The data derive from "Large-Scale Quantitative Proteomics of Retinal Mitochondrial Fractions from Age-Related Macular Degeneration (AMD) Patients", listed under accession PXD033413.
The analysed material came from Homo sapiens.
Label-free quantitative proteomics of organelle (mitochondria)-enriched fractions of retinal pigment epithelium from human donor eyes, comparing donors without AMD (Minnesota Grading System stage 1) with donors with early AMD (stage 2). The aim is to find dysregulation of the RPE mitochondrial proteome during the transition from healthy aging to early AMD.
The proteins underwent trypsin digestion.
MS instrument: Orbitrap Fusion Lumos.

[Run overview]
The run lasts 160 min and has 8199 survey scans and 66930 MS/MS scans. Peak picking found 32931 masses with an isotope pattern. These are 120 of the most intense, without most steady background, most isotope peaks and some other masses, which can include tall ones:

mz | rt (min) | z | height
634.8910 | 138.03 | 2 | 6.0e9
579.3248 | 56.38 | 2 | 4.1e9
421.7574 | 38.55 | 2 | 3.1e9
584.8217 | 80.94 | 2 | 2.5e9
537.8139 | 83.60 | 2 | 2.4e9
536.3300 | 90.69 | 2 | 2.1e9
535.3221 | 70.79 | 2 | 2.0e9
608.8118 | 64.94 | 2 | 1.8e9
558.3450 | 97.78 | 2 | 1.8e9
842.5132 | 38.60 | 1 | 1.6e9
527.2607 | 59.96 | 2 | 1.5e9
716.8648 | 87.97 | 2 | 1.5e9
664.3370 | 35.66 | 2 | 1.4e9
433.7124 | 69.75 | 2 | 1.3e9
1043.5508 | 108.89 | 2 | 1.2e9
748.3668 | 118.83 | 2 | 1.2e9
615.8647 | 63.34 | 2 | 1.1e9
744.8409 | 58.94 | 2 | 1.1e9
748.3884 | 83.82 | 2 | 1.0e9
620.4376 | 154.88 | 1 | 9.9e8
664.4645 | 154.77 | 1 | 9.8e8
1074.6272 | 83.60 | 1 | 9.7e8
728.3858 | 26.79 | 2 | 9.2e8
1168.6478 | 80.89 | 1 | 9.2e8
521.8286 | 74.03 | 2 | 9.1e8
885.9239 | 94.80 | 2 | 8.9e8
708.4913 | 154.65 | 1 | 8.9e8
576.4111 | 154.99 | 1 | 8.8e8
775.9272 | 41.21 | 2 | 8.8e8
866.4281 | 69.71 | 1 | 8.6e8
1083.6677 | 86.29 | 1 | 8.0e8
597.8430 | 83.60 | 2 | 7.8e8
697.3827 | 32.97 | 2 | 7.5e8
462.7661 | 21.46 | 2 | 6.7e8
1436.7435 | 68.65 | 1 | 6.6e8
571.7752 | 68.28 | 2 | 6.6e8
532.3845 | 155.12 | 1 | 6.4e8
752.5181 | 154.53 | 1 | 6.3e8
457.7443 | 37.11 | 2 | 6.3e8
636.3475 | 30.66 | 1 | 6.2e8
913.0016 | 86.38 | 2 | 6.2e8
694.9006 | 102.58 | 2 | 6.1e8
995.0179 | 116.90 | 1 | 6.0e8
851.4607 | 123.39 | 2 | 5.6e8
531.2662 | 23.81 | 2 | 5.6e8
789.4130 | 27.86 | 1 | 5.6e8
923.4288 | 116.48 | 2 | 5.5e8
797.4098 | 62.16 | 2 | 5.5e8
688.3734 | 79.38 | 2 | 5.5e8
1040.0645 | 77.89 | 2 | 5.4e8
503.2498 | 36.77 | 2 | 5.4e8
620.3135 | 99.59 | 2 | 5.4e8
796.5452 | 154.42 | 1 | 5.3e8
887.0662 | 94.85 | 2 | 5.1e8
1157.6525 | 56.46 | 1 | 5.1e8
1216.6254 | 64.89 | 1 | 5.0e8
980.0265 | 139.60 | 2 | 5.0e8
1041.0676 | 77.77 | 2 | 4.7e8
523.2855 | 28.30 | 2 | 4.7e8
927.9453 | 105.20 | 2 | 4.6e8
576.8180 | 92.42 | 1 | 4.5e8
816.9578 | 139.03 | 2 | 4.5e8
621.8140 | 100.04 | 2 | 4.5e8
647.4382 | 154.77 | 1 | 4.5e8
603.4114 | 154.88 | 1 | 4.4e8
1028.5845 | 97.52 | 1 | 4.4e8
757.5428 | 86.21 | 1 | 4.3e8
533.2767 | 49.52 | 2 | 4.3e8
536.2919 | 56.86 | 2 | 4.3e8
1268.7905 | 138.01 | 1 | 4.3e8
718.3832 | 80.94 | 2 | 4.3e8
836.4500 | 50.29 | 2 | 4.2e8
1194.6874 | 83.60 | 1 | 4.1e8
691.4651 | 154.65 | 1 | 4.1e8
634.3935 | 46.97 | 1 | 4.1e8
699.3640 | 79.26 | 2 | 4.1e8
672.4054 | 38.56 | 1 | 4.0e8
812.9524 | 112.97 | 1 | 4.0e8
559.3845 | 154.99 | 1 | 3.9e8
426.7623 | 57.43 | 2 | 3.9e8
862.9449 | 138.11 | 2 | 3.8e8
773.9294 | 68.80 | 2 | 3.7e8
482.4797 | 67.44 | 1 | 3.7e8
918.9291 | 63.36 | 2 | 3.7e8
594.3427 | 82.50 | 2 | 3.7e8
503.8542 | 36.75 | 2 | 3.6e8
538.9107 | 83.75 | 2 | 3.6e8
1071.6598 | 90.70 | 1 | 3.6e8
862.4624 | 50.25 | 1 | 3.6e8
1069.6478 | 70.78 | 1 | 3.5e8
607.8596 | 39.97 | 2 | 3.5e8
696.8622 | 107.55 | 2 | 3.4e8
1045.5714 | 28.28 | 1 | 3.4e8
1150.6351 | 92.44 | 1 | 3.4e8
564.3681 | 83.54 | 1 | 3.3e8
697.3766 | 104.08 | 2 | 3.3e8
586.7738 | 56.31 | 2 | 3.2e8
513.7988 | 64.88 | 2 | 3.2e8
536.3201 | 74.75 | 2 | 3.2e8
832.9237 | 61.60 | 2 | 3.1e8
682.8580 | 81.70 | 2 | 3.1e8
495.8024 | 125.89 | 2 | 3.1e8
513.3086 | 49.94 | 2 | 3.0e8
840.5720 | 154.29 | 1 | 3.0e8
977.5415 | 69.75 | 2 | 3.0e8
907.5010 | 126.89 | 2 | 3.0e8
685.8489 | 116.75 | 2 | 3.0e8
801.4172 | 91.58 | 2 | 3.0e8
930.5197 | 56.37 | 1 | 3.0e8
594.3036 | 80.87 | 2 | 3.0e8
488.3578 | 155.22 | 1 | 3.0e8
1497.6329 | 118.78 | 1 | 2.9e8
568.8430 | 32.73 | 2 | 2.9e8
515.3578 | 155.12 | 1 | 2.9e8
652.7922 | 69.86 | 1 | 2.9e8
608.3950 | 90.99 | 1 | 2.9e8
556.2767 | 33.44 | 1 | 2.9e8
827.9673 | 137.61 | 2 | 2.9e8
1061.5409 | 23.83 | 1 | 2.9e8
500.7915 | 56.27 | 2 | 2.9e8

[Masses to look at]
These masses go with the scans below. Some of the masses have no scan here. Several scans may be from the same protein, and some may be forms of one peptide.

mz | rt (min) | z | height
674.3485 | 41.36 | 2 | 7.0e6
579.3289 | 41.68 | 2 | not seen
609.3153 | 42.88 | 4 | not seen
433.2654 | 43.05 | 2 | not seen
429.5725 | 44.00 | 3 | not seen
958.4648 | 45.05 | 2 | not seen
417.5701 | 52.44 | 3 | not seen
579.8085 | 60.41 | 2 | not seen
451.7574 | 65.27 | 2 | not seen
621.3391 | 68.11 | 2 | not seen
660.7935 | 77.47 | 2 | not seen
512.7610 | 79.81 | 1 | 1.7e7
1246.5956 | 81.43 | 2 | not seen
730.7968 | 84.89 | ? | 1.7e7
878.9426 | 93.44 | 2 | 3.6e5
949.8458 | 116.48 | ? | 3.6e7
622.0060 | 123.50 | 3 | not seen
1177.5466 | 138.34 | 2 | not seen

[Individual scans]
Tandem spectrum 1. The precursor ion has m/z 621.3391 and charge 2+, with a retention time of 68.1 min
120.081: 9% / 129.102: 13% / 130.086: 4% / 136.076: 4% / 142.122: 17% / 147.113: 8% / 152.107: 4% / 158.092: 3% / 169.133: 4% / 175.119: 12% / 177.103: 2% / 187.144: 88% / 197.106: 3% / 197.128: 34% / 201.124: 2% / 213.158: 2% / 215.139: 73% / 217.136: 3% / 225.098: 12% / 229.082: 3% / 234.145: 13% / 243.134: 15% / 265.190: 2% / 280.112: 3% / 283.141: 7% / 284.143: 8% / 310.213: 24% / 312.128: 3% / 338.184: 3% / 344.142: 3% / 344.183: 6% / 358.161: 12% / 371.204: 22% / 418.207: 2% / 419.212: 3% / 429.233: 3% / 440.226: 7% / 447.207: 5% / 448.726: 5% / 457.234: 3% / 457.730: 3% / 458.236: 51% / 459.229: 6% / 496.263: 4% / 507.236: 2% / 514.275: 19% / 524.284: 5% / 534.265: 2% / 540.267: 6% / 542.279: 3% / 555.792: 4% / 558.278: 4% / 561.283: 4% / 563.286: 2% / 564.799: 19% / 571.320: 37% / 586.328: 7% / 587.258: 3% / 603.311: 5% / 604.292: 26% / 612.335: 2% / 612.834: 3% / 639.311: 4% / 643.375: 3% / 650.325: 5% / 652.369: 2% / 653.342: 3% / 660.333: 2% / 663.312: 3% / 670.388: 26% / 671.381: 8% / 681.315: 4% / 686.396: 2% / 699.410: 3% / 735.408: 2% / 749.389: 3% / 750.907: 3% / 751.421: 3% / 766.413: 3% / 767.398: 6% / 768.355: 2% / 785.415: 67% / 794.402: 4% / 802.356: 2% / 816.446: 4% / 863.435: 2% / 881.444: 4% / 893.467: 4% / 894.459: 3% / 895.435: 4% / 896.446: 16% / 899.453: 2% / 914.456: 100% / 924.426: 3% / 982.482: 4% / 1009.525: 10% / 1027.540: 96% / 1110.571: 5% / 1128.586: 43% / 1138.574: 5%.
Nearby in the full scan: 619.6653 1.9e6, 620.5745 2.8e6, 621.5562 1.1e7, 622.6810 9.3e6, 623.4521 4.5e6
Peak assignments:
- y1 +K, 147.113
- y2 +S, 234.145
- y3 +H, 371.204
- y4 +S, 458.236
- y5 +I, 571.320
- y6 +V, 670.388
- y7 +D, 785.415
- y8 +E, 914.456
- y8 2+, 457.730
- y9 +L, 1027.540
- y9 2+, 514.275
- y10 +T, 1128.586
- y10 2+, 564.799
- b2 +IT, 215.139
- y1-H2O, 129.102
- y1-NH3, 130.086
- y4-H2O, 440.226
- y7-H2O, 767.398
- y8-H2O, 896.446
- y8-H2O 2+, 448.726
- y9-H2O, 1009.525
- y10-H2O, 1110.571
- y10-H2O 2+, 555.792
- b2-H2O, 197.128
- b3-H2O, 310.213
- a2, 187.144
- precursor-H2O 2+, 612.335
- int(IS), 201.124
- int(VI), 213.158
- int(SH), 225.098
- int(LE), 243.134
- int(SHS), 312.128
- int(ISH), 338.184
- int(TLE), 344.183
- int(LED), 358.161
- precursor-H2O 2+ isotope, 612.834
Putative IDs:
#1 ITLEDVISHSK | high, 99%
From: Ras GTPase-activating-like protein IQGAP2 (IQGAP2, Q13576)

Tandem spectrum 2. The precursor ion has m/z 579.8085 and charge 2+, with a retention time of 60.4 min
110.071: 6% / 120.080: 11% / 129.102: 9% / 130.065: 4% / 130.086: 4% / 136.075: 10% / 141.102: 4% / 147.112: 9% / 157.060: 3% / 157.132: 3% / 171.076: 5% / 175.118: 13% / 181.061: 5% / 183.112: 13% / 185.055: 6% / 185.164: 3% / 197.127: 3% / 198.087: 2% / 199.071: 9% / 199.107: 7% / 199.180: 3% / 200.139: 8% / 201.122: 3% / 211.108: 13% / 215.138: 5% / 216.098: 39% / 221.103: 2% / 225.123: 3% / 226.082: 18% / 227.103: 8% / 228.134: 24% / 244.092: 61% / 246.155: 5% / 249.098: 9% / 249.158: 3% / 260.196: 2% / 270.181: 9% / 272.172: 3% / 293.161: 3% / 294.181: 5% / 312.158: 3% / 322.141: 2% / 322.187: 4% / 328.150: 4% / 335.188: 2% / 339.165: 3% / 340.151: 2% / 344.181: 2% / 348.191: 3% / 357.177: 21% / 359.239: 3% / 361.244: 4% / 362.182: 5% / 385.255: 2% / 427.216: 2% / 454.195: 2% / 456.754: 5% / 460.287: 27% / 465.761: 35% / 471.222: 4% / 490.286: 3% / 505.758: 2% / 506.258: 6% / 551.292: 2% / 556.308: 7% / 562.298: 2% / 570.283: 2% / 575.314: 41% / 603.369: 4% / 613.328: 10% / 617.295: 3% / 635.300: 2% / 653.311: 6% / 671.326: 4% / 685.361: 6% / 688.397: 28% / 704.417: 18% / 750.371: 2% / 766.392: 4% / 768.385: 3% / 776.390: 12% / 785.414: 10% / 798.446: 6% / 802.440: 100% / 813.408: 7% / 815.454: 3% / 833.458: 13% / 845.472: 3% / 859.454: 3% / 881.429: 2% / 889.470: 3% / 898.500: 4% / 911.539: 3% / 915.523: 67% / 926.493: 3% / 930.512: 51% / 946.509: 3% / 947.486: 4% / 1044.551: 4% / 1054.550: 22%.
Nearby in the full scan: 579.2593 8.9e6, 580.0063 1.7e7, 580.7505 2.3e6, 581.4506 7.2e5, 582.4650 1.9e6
Peak assignments:
- y1 +R, 175.118
- y2 +A, 246.155
- y3 +L, 359.239
- y4 +T, 460.287
- y5 +D, 575.314
- y6 +I, 688.397
- y7 +N, 802.440
- y8 +I, 915.523
- b2 +NE, 244.092
- b3 +I, 357.177
- b4 +N, 471.222
- y7-NH3, 785.414
- y8-NH3, 898.500
- b2-H2O, 226.082
- b3-H2O, 339.165
- b3-NH3, 340.151
- b4-NH3, 454.195
- a2, 216.098
- int(TL-H2O), 197.127
- int(TL), 215.138
Putative IDs:
#1 NEINIDTLAR | high, 99%
From: ER membrane protein complex subunit 1 (EMC1, Q8N766)
Probably co-isolated: INPETLETIK, 2+, precursor 579.32. Ions: y1 147.112, b2 228.134, y2 260.196, y3 361.244, y4 490.286, y5 603.369, y6 704.417, y7 833.458, y8 930.512, y9 1044.551

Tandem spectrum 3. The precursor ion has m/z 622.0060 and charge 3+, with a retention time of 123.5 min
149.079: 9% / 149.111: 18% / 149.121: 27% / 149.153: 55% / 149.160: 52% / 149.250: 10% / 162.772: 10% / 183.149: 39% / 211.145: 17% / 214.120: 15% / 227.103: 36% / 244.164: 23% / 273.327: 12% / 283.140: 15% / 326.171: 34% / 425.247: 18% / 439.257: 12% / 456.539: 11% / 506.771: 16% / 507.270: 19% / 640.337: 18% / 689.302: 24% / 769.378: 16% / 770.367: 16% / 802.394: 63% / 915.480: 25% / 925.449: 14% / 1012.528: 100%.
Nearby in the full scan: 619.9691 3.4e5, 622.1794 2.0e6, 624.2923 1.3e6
Peak assignments:
- y2 +PK, 244.164
- y6, 689.302
- y7 +L, 802.394
- y8 +I, 915.480
- y9 +P, 1012.528
- y9 2+, 506.771
- b2 +VN, 214.120
- b6, 640.337
- b3-H2O, 283.140
- int(LP-CO), 183.149
- int(LP), 211.145
- int(PE), 227.103
- int(PEV), 326.171
- int(LPEV), 439.257
- y9 2+ isotope, 507.270
Putative IDs:
#1 VNSLPEVLPILNSDEPK | fairly high, 90%
From: Integrin alpha-6 (ITGA6, P23229)

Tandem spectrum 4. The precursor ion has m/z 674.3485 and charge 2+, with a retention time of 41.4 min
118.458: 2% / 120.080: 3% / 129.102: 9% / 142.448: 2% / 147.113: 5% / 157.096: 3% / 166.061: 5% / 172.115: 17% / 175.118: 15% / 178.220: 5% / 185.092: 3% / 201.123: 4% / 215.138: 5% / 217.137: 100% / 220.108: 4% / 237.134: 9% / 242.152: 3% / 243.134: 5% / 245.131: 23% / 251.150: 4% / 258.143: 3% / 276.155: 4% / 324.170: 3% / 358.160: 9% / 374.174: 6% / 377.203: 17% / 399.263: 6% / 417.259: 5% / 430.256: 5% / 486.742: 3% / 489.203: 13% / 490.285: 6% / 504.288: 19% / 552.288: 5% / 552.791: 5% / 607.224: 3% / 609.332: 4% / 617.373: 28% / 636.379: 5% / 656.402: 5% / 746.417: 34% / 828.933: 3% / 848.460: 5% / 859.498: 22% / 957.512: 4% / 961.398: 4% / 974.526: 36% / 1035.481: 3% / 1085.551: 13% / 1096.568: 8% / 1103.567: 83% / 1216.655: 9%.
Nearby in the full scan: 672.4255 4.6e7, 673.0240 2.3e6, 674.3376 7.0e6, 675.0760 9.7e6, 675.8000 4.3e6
Peak assignments:
- y1 +R, 175.118
- y3 +NK, 417.259
- y4 +S, 504.288
- y5 +L, 617.373
- y6 +E, 746.417
- y7 +L, 859.498
- y7 2+, 430.256
- y8 +D, 974.526
- y9 +E, 1103.567
- y9 2+, 552.288
- y10 +I, 1216.655
- b2 +MI, 245.131
- b3 +E, 374.174
- b4 +D, 489.203
- y9-H2O, 1085.551
- a2, 217.137
- int(LS), 201.123
- int(IE-CO), 215.138
- int(IE), 243.134
- int(IED), 358.160
- y9 2+ isotope, 552.791
Putative IDs:
#1 MIEDLELSNKR | high, 99%
From: ATP-binding cassette sub-family A member 2 (ABCA2, Q9BZC7)

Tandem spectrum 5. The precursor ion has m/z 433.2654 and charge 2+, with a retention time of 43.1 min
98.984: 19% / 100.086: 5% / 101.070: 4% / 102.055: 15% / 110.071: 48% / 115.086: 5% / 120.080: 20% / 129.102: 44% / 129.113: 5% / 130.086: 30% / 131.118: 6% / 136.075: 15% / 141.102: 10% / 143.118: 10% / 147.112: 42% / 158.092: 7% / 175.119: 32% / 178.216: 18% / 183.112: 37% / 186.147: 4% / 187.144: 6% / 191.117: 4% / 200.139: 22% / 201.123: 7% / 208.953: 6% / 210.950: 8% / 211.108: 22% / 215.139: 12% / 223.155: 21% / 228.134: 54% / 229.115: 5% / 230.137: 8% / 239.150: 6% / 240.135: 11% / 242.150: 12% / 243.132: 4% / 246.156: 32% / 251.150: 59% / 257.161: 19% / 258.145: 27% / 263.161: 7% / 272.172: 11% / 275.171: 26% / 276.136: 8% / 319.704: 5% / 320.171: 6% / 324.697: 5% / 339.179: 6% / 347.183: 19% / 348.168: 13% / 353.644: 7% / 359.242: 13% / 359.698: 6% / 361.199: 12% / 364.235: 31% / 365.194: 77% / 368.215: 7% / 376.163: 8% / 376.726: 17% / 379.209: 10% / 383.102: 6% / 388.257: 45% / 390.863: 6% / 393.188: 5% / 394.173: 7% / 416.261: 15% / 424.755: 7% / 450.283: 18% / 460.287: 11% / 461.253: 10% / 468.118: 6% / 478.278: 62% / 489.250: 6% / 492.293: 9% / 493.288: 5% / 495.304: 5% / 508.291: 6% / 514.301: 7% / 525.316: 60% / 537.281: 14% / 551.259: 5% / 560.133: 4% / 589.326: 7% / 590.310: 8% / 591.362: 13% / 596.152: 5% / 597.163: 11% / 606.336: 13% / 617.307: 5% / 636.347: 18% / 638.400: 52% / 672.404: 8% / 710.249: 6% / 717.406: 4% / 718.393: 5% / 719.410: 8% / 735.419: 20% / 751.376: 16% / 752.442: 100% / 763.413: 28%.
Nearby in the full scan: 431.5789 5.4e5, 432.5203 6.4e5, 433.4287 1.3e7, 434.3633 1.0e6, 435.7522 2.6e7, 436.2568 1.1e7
Peak assignments:
- y1 +K, 147.112
- y3 +QL, 388.257
- y4 +H, 525.316
- y4 2+, 263.161
- y5 +L, 638.400
- y5 2+, 319.704
- b2 +QV, 228.134
- b4 +LH, 478.278
- b5 +Q, 606.336
- y1-H2O, 129.102
- y1-NH3, 130.086
- y4-NH3, 508.291
- b2-NH3, 211.108
- b4-NH3, 461.253
- a1, 101.070
- a2, 200.139
- a4, 450.283
- precursor-NH3 2+, 424.755
- int(LHQ), 379.209
- int(LHQL), 492.293
- immonium H, 110.071
Putative IDs:
#1 QVLHQLK | fairly high, 90%
From: Centromere/kinetochore protein zw10 homolog (ZW10, O43264)

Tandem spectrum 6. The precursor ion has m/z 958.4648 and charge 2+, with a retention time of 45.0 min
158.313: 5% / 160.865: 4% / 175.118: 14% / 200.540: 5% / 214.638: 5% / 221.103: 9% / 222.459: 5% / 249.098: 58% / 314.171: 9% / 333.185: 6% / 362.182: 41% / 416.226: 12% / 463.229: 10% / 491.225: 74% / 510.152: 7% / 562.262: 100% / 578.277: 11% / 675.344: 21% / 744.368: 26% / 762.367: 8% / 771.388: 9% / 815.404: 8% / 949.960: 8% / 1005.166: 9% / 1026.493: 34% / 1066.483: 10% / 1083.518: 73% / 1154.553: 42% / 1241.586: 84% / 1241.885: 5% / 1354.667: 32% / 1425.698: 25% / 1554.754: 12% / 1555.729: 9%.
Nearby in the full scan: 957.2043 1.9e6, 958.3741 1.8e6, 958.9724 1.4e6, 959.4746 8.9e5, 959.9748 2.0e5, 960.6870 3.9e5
Peak assignments:
- y1 +R, 175.118
- y10, 1026.493
- y11 +G, 1083.518
- y12 +A, 1154.553
- y13 +S, 1241.586
- y14 +L, 1354.667
- y15 +A, 1425.698
- y16 +E, 1554.754
- b2 +[Gln->pyro-Glu]-QH, 249.098
- b3 +L, 362.182
- b4 +E, 491.225
- b5 +A, 562.262
- b6 +L, 675.344
- y11-NH3, 1066.483
- b7-H2O, 744.368
- b8-H2O, 815.404
- a2, 221.103
- a4, 463.229
- precursor-NH3 2+, 949.960
- int(LEA), 314.171
Putative IDs:
#1 [Gln->pyro-Glu]-QHLEALSAGPGTSGSHLDR | high, 99%
From: ATP-binding cassette sub-family A member 2 (ABCA2, Q9BZC7)

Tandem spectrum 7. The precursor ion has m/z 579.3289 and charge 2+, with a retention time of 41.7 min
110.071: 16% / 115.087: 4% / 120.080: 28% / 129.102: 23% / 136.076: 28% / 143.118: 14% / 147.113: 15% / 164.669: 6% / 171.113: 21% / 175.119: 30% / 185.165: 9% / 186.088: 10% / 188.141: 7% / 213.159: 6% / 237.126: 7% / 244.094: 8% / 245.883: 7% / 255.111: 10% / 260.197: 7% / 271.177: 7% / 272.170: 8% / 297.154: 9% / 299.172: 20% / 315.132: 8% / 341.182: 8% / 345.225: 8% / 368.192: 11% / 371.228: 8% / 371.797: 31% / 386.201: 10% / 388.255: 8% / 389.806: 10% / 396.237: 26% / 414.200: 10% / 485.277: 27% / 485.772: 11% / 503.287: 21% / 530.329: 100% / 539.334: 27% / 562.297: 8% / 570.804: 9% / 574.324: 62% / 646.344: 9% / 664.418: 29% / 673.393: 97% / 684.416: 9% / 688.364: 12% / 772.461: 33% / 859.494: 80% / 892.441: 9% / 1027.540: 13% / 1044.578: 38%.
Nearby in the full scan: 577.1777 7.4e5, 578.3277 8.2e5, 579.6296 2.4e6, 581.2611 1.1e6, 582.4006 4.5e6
Peak assignments:
- y1 +K, 147.113
- y2 +L, 260.197
- y3 +Q, 388.255
- y4 +D, 503.287
- y5 +A, 574.324
- y6 +V, 673.393
- y7 +V, 772.461
- y8 +S, 859.494
- y10 +GQ, 1044.578
- b2 +LG, 171.113
- b3 +Q, 299.172
- b4 +S, 386.201
- b5 +V, 485.277
- y1-H2O, 129.102
- y3-NH3, 371.228
- y9-NH3 2+, 485.772
- y10-NH3, 1027.540
- b4-H2O, 368.192
- a2, 143.118
- a3, 271.177
- int(GQ), 186.088
- int(DQ), 244.094
- int(ADQ), 315.132
- int(VADQ), 414.200
Putative IDs:
#1 LGQSVVADQLK | high, 99%
From: Adenylate cyclase type 9 (ADCY9, O60503)

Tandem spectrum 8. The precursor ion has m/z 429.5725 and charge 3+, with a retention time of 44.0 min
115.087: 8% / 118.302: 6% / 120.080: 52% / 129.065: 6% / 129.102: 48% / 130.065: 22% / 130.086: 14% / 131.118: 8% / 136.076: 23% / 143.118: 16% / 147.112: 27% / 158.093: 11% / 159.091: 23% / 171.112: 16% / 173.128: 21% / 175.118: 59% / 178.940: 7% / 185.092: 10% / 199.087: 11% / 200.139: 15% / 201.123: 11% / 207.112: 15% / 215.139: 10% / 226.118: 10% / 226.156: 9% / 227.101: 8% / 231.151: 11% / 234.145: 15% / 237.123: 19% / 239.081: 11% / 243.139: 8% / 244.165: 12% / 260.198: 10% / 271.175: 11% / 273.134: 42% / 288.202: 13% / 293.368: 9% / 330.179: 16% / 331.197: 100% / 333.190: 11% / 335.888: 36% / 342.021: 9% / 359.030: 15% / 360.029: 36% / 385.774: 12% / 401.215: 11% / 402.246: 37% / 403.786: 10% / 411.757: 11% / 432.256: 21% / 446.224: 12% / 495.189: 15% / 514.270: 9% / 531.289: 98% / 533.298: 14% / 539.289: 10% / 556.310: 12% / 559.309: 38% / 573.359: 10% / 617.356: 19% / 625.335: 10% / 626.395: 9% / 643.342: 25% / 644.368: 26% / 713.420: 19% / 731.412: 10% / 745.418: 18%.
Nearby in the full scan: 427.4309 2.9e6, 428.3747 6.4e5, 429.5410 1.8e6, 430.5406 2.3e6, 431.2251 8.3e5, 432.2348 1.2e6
Peak assignments:
- y1 +R, 175.118
- y2 +L, 288.202
- y3 +N, 402.246
- y4 +E, 531.289
- y5 +I, 644.368
- y6 +S, 731.412
- b4 2+, 243.139
- b5 +A, 556.310
- b6 +S, 643.342
- y1-NH3, 158.093
- y2-NH3, 271.175
- y4-NH3, 514.270
- b2-NH3, 226.118
- b5-NH3, 539.289
- b6-H2O, 625.335
Putative IDs:
#1 NKLEASIENLR | high, 98%
From: Ras GTPase-activating-like protein IQGAP2 (IQGAP2, Q13576)

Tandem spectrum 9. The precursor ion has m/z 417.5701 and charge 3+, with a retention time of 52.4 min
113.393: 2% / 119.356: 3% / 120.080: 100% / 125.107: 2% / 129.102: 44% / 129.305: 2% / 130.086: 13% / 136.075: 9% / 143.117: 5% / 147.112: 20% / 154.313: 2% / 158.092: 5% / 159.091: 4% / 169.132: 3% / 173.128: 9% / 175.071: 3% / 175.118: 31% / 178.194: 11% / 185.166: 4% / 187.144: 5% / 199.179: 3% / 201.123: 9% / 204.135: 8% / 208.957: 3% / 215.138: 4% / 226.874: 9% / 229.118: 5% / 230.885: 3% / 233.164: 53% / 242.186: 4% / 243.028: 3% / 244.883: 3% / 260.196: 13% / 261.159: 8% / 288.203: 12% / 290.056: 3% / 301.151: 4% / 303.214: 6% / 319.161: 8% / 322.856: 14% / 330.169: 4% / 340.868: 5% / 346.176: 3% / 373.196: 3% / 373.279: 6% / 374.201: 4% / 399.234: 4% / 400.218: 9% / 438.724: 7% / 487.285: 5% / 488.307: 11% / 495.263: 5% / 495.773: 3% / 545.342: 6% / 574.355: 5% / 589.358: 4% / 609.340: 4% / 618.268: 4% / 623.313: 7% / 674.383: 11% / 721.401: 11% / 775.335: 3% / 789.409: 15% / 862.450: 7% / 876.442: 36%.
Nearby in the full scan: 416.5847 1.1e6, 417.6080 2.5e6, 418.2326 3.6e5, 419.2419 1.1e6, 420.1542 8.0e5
Peak assignments:
- y1 +K, 147.112
- y2 +L, 260.196
- y3 +L, 373.279
- y3 2+, 187.144
- y4 +D, 488.307
- y5 +T, 589.358
- y8 +GDT, 862.450
- y9 2+ +K, 495.773
- b2 +FL, 261.159
- y1-H2O, 129.102
- y1-NH3, 130.086
- y2-H2O, 242.186
- b7-H2O 2+, 373.196
- a2, 233.164
- int(KGD), 301.151
- immonium F, 120.080
Putative IDs:
#1 FLKGDTTDLLK | high, 99%
From: Centromere/kinetochore protein zw10 homolog (ZW10, O43264)

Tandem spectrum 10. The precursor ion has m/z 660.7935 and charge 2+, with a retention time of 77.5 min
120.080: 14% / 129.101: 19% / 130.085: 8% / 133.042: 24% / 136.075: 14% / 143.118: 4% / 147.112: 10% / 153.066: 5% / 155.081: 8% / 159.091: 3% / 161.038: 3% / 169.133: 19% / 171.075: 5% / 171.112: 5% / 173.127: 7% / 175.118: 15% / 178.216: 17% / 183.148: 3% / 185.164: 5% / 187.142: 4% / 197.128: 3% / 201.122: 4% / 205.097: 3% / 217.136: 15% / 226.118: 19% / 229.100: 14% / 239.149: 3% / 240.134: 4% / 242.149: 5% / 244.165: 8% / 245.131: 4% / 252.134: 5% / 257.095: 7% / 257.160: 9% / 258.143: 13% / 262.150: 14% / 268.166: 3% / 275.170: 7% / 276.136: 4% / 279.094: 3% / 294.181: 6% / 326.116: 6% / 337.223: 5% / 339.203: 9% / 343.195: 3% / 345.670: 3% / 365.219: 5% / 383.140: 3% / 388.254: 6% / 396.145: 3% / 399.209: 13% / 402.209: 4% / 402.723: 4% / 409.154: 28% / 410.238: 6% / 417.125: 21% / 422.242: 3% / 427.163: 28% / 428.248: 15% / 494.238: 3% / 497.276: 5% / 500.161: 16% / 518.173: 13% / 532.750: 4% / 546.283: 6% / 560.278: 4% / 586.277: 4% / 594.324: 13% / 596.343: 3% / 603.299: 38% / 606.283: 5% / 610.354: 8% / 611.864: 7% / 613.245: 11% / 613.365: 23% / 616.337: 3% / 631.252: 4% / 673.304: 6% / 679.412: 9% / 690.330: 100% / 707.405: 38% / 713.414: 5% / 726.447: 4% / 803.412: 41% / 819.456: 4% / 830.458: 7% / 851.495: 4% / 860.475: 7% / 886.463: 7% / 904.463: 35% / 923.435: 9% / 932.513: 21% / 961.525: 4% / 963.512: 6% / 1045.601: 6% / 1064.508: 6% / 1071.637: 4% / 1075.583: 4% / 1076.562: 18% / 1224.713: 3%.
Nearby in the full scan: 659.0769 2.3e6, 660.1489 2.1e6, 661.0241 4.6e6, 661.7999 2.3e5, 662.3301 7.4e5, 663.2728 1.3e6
Peak assignments:
- y1 +R, 175.118
- y2 +S, 262.150
- y3 +H, 399.209
- y4 +F, 546.283
- y5 +G, 603.299
- y6 +S, 690.330
- y6 2+, 345.670
- y7 +L, 803.412
- y7 2+, 402.209
- y8 +T, 904.463
- y9 2+ +C[Carbamidomethyl], 532.750
- b2 +C[Pyro-carbamidomethyl]I, 257.095
- b3 +C[Carbamidomethyl], 417.125
- b4 +T, 518.173
- b5 +L, 631.252
- y5-NH3, 586.277
- y6-NH3, 673.304
- y8-H2O, 886.463
- b4-H2O, 500.161
- b5-H2O, 613.245
- a2, 229.100
- int(LSG-H2O), 240.134
- int(LSG), 258.143
- immonium F, 120.080
- immonium C(cam), 133.042
Putative IDs:
#1 C[Pyro-carbamidomethyl]IC[Carbamidomethyl]TLSGFHSR | medium, 75%
From: Probable cytosolic iron-sulfur protein assembly protein CIAO1 (CIAO1, O76071), if the peptide is right

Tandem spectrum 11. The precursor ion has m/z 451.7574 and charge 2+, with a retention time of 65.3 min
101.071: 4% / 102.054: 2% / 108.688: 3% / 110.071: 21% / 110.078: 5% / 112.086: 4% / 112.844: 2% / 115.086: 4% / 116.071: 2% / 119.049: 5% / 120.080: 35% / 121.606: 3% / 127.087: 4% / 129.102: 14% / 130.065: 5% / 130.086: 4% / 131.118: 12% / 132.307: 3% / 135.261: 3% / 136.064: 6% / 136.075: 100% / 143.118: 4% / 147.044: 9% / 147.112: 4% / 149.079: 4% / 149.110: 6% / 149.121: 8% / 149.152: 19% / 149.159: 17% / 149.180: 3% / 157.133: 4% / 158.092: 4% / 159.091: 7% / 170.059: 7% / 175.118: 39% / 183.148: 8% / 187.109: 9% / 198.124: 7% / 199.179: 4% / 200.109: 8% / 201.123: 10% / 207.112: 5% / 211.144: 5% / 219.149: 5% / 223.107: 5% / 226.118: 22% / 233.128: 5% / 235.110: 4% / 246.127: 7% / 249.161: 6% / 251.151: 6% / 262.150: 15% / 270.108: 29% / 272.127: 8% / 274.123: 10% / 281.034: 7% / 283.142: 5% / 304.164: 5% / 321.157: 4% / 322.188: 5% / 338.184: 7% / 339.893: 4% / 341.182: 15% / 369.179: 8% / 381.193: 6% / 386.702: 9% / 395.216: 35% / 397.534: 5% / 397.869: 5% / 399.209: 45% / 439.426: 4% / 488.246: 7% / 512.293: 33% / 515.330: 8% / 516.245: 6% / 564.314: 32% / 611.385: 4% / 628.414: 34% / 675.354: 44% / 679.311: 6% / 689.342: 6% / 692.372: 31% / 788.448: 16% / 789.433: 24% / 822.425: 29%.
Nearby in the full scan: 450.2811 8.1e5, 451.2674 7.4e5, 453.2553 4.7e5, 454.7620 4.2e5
Peak assignments:
- y1 +R, 175.118
- y2 +E, 304.164
- y4 +LF, 564.314
- y5 +Q, 692.372
- y6 +P, 789.433
- y6 2+, 395.216
- b2 +LP, 211.144
- y1-NH3, 158.092
- y6-NH3 2+, 386.702
- a2, 183.148
- immonium Q, 101.071
- immonium E, 102.054
- immonium R-NH3, 112.086
- immonium F, 120.080
Putative IDs:
#1 LPQLFER | fairly high, 95%
From: Adenylate cyclase type 9 (ADCY9, O60503)

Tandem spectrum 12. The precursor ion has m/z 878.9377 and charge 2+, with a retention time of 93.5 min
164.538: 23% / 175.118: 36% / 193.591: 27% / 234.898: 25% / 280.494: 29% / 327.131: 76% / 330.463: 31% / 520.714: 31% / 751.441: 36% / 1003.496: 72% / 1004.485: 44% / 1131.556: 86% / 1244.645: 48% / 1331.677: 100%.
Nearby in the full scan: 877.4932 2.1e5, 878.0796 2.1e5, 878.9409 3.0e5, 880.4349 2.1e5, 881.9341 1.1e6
Peak assignments:
- y1 +R, 175.118
- y9, 1003.496
- y10 +Q, 1131.556
- y11 +L, 1244.645
- y12 +S, 1331.677
- b3 +PDN, 327.131
Putative IDs:
#1 PDNVSLQEVEAEALSR | fairly high, 90%
From: ATP-binding cassette sub-family A member 2 (ABCA2, Q9BZC7)

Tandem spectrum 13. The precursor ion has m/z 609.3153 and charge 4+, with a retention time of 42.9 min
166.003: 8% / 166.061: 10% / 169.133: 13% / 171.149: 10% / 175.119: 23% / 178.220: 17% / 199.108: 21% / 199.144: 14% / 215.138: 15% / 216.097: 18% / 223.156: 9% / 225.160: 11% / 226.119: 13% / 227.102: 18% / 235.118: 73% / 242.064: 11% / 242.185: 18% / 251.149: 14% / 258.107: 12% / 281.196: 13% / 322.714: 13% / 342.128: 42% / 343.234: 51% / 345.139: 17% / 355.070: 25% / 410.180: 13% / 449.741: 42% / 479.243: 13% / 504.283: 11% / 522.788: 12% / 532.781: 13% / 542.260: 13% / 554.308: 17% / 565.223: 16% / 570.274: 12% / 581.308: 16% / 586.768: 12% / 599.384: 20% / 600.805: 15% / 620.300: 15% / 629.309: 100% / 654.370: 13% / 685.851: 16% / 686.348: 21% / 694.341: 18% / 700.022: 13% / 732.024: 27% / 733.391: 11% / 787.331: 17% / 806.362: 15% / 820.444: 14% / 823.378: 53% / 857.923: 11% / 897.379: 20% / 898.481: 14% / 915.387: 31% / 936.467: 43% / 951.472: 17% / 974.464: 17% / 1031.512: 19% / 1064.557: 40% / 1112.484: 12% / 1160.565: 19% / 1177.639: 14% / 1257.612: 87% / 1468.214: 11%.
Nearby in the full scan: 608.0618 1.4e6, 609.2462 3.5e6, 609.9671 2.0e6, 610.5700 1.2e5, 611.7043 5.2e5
Peak assignments:
- y3 +PVK, 343.234
- y5 +KQ, 599.384
- y8 +DW[Oxidation]D, 1031.512
- y9 +E, 1160.565
- y10 +P, 1257.612
- y10 2+, 629.309
- y11 2+ +L, 685.851
- y14 2+ +SQE, 857.923
- b2 +IK, 242.185
- b9, 1064.557
- b9 2+, 532.781
- b10 +L, 1177.639
- y7-H2O, 898.481
- y7-H2O 2+, 449.741
- y10-H2O 2+, 620.300
- b2-NH3, 225.160
- int(PED), 342.128
- int(SQE), 345.139
- int(PHLM), 479.243
- y11 2+ isotope, 686.348
Putative IDs:
#1 IKPHLMSQELPEDW[Oxidation]DKQPVK | low, 40%
From: Protein disulfide-isomerase (P4HB, P07237), if the peptide is right

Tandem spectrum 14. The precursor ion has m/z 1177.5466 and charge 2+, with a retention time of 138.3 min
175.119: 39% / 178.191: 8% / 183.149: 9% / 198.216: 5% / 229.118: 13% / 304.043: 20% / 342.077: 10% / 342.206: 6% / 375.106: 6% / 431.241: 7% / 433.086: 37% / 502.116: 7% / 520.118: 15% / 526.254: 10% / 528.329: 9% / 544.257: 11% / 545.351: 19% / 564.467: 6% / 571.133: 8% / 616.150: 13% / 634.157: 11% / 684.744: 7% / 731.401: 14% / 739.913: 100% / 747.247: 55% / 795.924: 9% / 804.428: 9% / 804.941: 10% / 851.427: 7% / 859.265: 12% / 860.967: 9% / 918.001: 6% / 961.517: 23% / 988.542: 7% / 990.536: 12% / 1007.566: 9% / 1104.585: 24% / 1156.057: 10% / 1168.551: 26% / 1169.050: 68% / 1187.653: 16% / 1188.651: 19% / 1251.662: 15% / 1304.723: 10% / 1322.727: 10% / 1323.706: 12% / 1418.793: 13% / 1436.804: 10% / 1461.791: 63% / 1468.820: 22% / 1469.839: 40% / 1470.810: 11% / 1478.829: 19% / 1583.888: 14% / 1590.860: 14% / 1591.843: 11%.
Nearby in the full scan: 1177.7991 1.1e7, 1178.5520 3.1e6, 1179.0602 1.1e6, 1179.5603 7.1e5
Peak assignments:
- y1 +R, 175.119
- y4 +TLR, 545.351
- y8, 1007.566
- y12, 1478.829
- y12 2+, 739.913
- y13 2+ +E, 804.428
- y14 2+ +L, 860.967
- y15 2+ +N, 918.001
- y16 2+ +S, 961.517
- b2 +C[Pyro-carbamidomethyl]C[Carbamidomethyl], 304.043
- b3 +E, 433.086
- b4 +S, 520.118
- b5 +N, 634.157
- b6 +L, 747.247
- y4-NH3, 528.329
- y8-NH3, 990.536
- y9-NH3, 1104.585
- y10-NH3, 1251.662
- y12-NH3, 1461.791
- y12-NH3 2+, 731.401
- y13-NH3 2+, 795.924
- b5-H2O, 616.150
- b7-NH3, 859.265
- precursor-H2O 2+, 1168.551
- precursor-NH3 2+, 1169.050
Putative IDs:
#1 C[Pyro-carbamidomethyl]C[Carbamidomethyl]ESNLEPLFNGYIETLRR | fairly high, 90%

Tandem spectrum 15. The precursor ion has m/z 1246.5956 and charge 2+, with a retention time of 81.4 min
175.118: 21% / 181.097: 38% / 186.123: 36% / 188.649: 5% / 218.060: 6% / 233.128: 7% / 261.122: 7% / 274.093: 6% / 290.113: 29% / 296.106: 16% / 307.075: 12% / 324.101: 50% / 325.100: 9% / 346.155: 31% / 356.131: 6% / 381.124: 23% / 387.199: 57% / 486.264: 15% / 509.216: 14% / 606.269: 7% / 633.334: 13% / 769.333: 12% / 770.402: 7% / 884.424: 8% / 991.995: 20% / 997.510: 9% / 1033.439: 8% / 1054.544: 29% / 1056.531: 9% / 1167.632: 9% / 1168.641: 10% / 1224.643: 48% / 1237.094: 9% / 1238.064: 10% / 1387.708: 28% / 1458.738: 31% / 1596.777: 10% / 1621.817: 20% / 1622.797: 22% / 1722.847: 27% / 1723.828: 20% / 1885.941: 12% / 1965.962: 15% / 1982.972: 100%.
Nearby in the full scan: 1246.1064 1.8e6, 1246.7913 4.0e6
Peak assignments: no ion series assigned
Putative IDs: unidentified
A peptide near this m/z would explain some peaks: YC[Carbamidomethyl]GKPYTYAYGLGLNHFVPDR, 2+, precursor 1246.10. Ions: y1 175.118, b2 324.101, b3 381.124, y3 387.199, y4 486.264, b4 509.216, b5 606.269, y5 633.334, b6 769.333, b8 1033.439, y9 1054.544, y10 1167.632, y11 1224.643, y12 1387.708, y14 1621.817, y17 1982.972

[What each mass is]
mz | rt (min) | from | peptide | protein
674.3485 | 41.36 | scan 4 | MIEDLELSNKR | ABCA2
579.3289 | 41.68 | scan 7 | LGQSVVADQLK | ADCY9
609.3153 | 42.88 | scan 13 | IKPHLMSQELPEDW[Oxidation]DKQPVK (only a guess) | P4HB, if the peptide is right
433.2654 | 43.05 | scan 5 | QVLHQLK | ZW10
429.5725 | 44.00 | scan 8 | NKLEASIENLR | IQGAP2
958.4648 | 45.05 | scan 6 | [Gln->pyro-Glu]-QHLEALSAGPGTSGSHLDR | ABCA2
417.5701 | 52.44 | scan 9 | FLKGDTTDLLK | ZW10
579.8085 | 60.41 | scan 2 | NEINIDTLAR | EMC1
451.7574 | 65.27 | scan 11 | LPQLFER | ADCY9
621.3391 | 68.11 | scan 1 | ITLEDVISHSK | IQGAP2
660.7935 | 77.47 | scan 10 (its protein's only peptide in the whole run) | C[Pyro-carbamidomethyl]IC[Carbamidomethyl]TLSGFHSR (uncertain) | CIAO1, if the peptide is right (rests on one peptide)
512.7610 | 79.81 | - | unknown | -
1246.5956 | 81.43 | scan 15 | unknown | -
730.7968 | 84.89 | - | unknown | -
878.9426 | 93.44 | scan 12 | PDNVSLQEVEAEALSR | ABCA2
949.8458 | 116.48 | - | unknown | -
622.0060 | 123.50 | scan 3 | VNSLPEVLPILNSDEPK | ITGA6
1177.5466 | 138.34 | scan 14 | C[Pyro-carbamidomethyl]C[Carbamidomethyl]ESNLEPLFNGYIETLRR | -

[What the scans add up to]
- Scans 1 and 8: 2 peptides of Ras GTPase-activating-like protein IQGAP2 (IQGAP2, Q13576). These scans cover residues 840-850 and 1042-1052 of its 1575 residues.
- Scans 4, 6 and 12: 3 peptides of ATP-binding cassette sub-family A member 2 (ABCA2, Q9BZC7). These scans cover residues 125-143, 1106-1116 and 1406-1421 of its 2435 residues.
- Scans 5 and 9: 2 peptides of Centromere/kinetochore protein zw10 homolog (ZW10, O43264). These scans cover residues 380-390 and 628-634 of its 779 residues.
- Scans 7 and 11: 2 peptides of Adenylate cyclase type 9 (ADCY9, O60503). These scans cover residues 79-85 and 554-564 of its 1353 residues.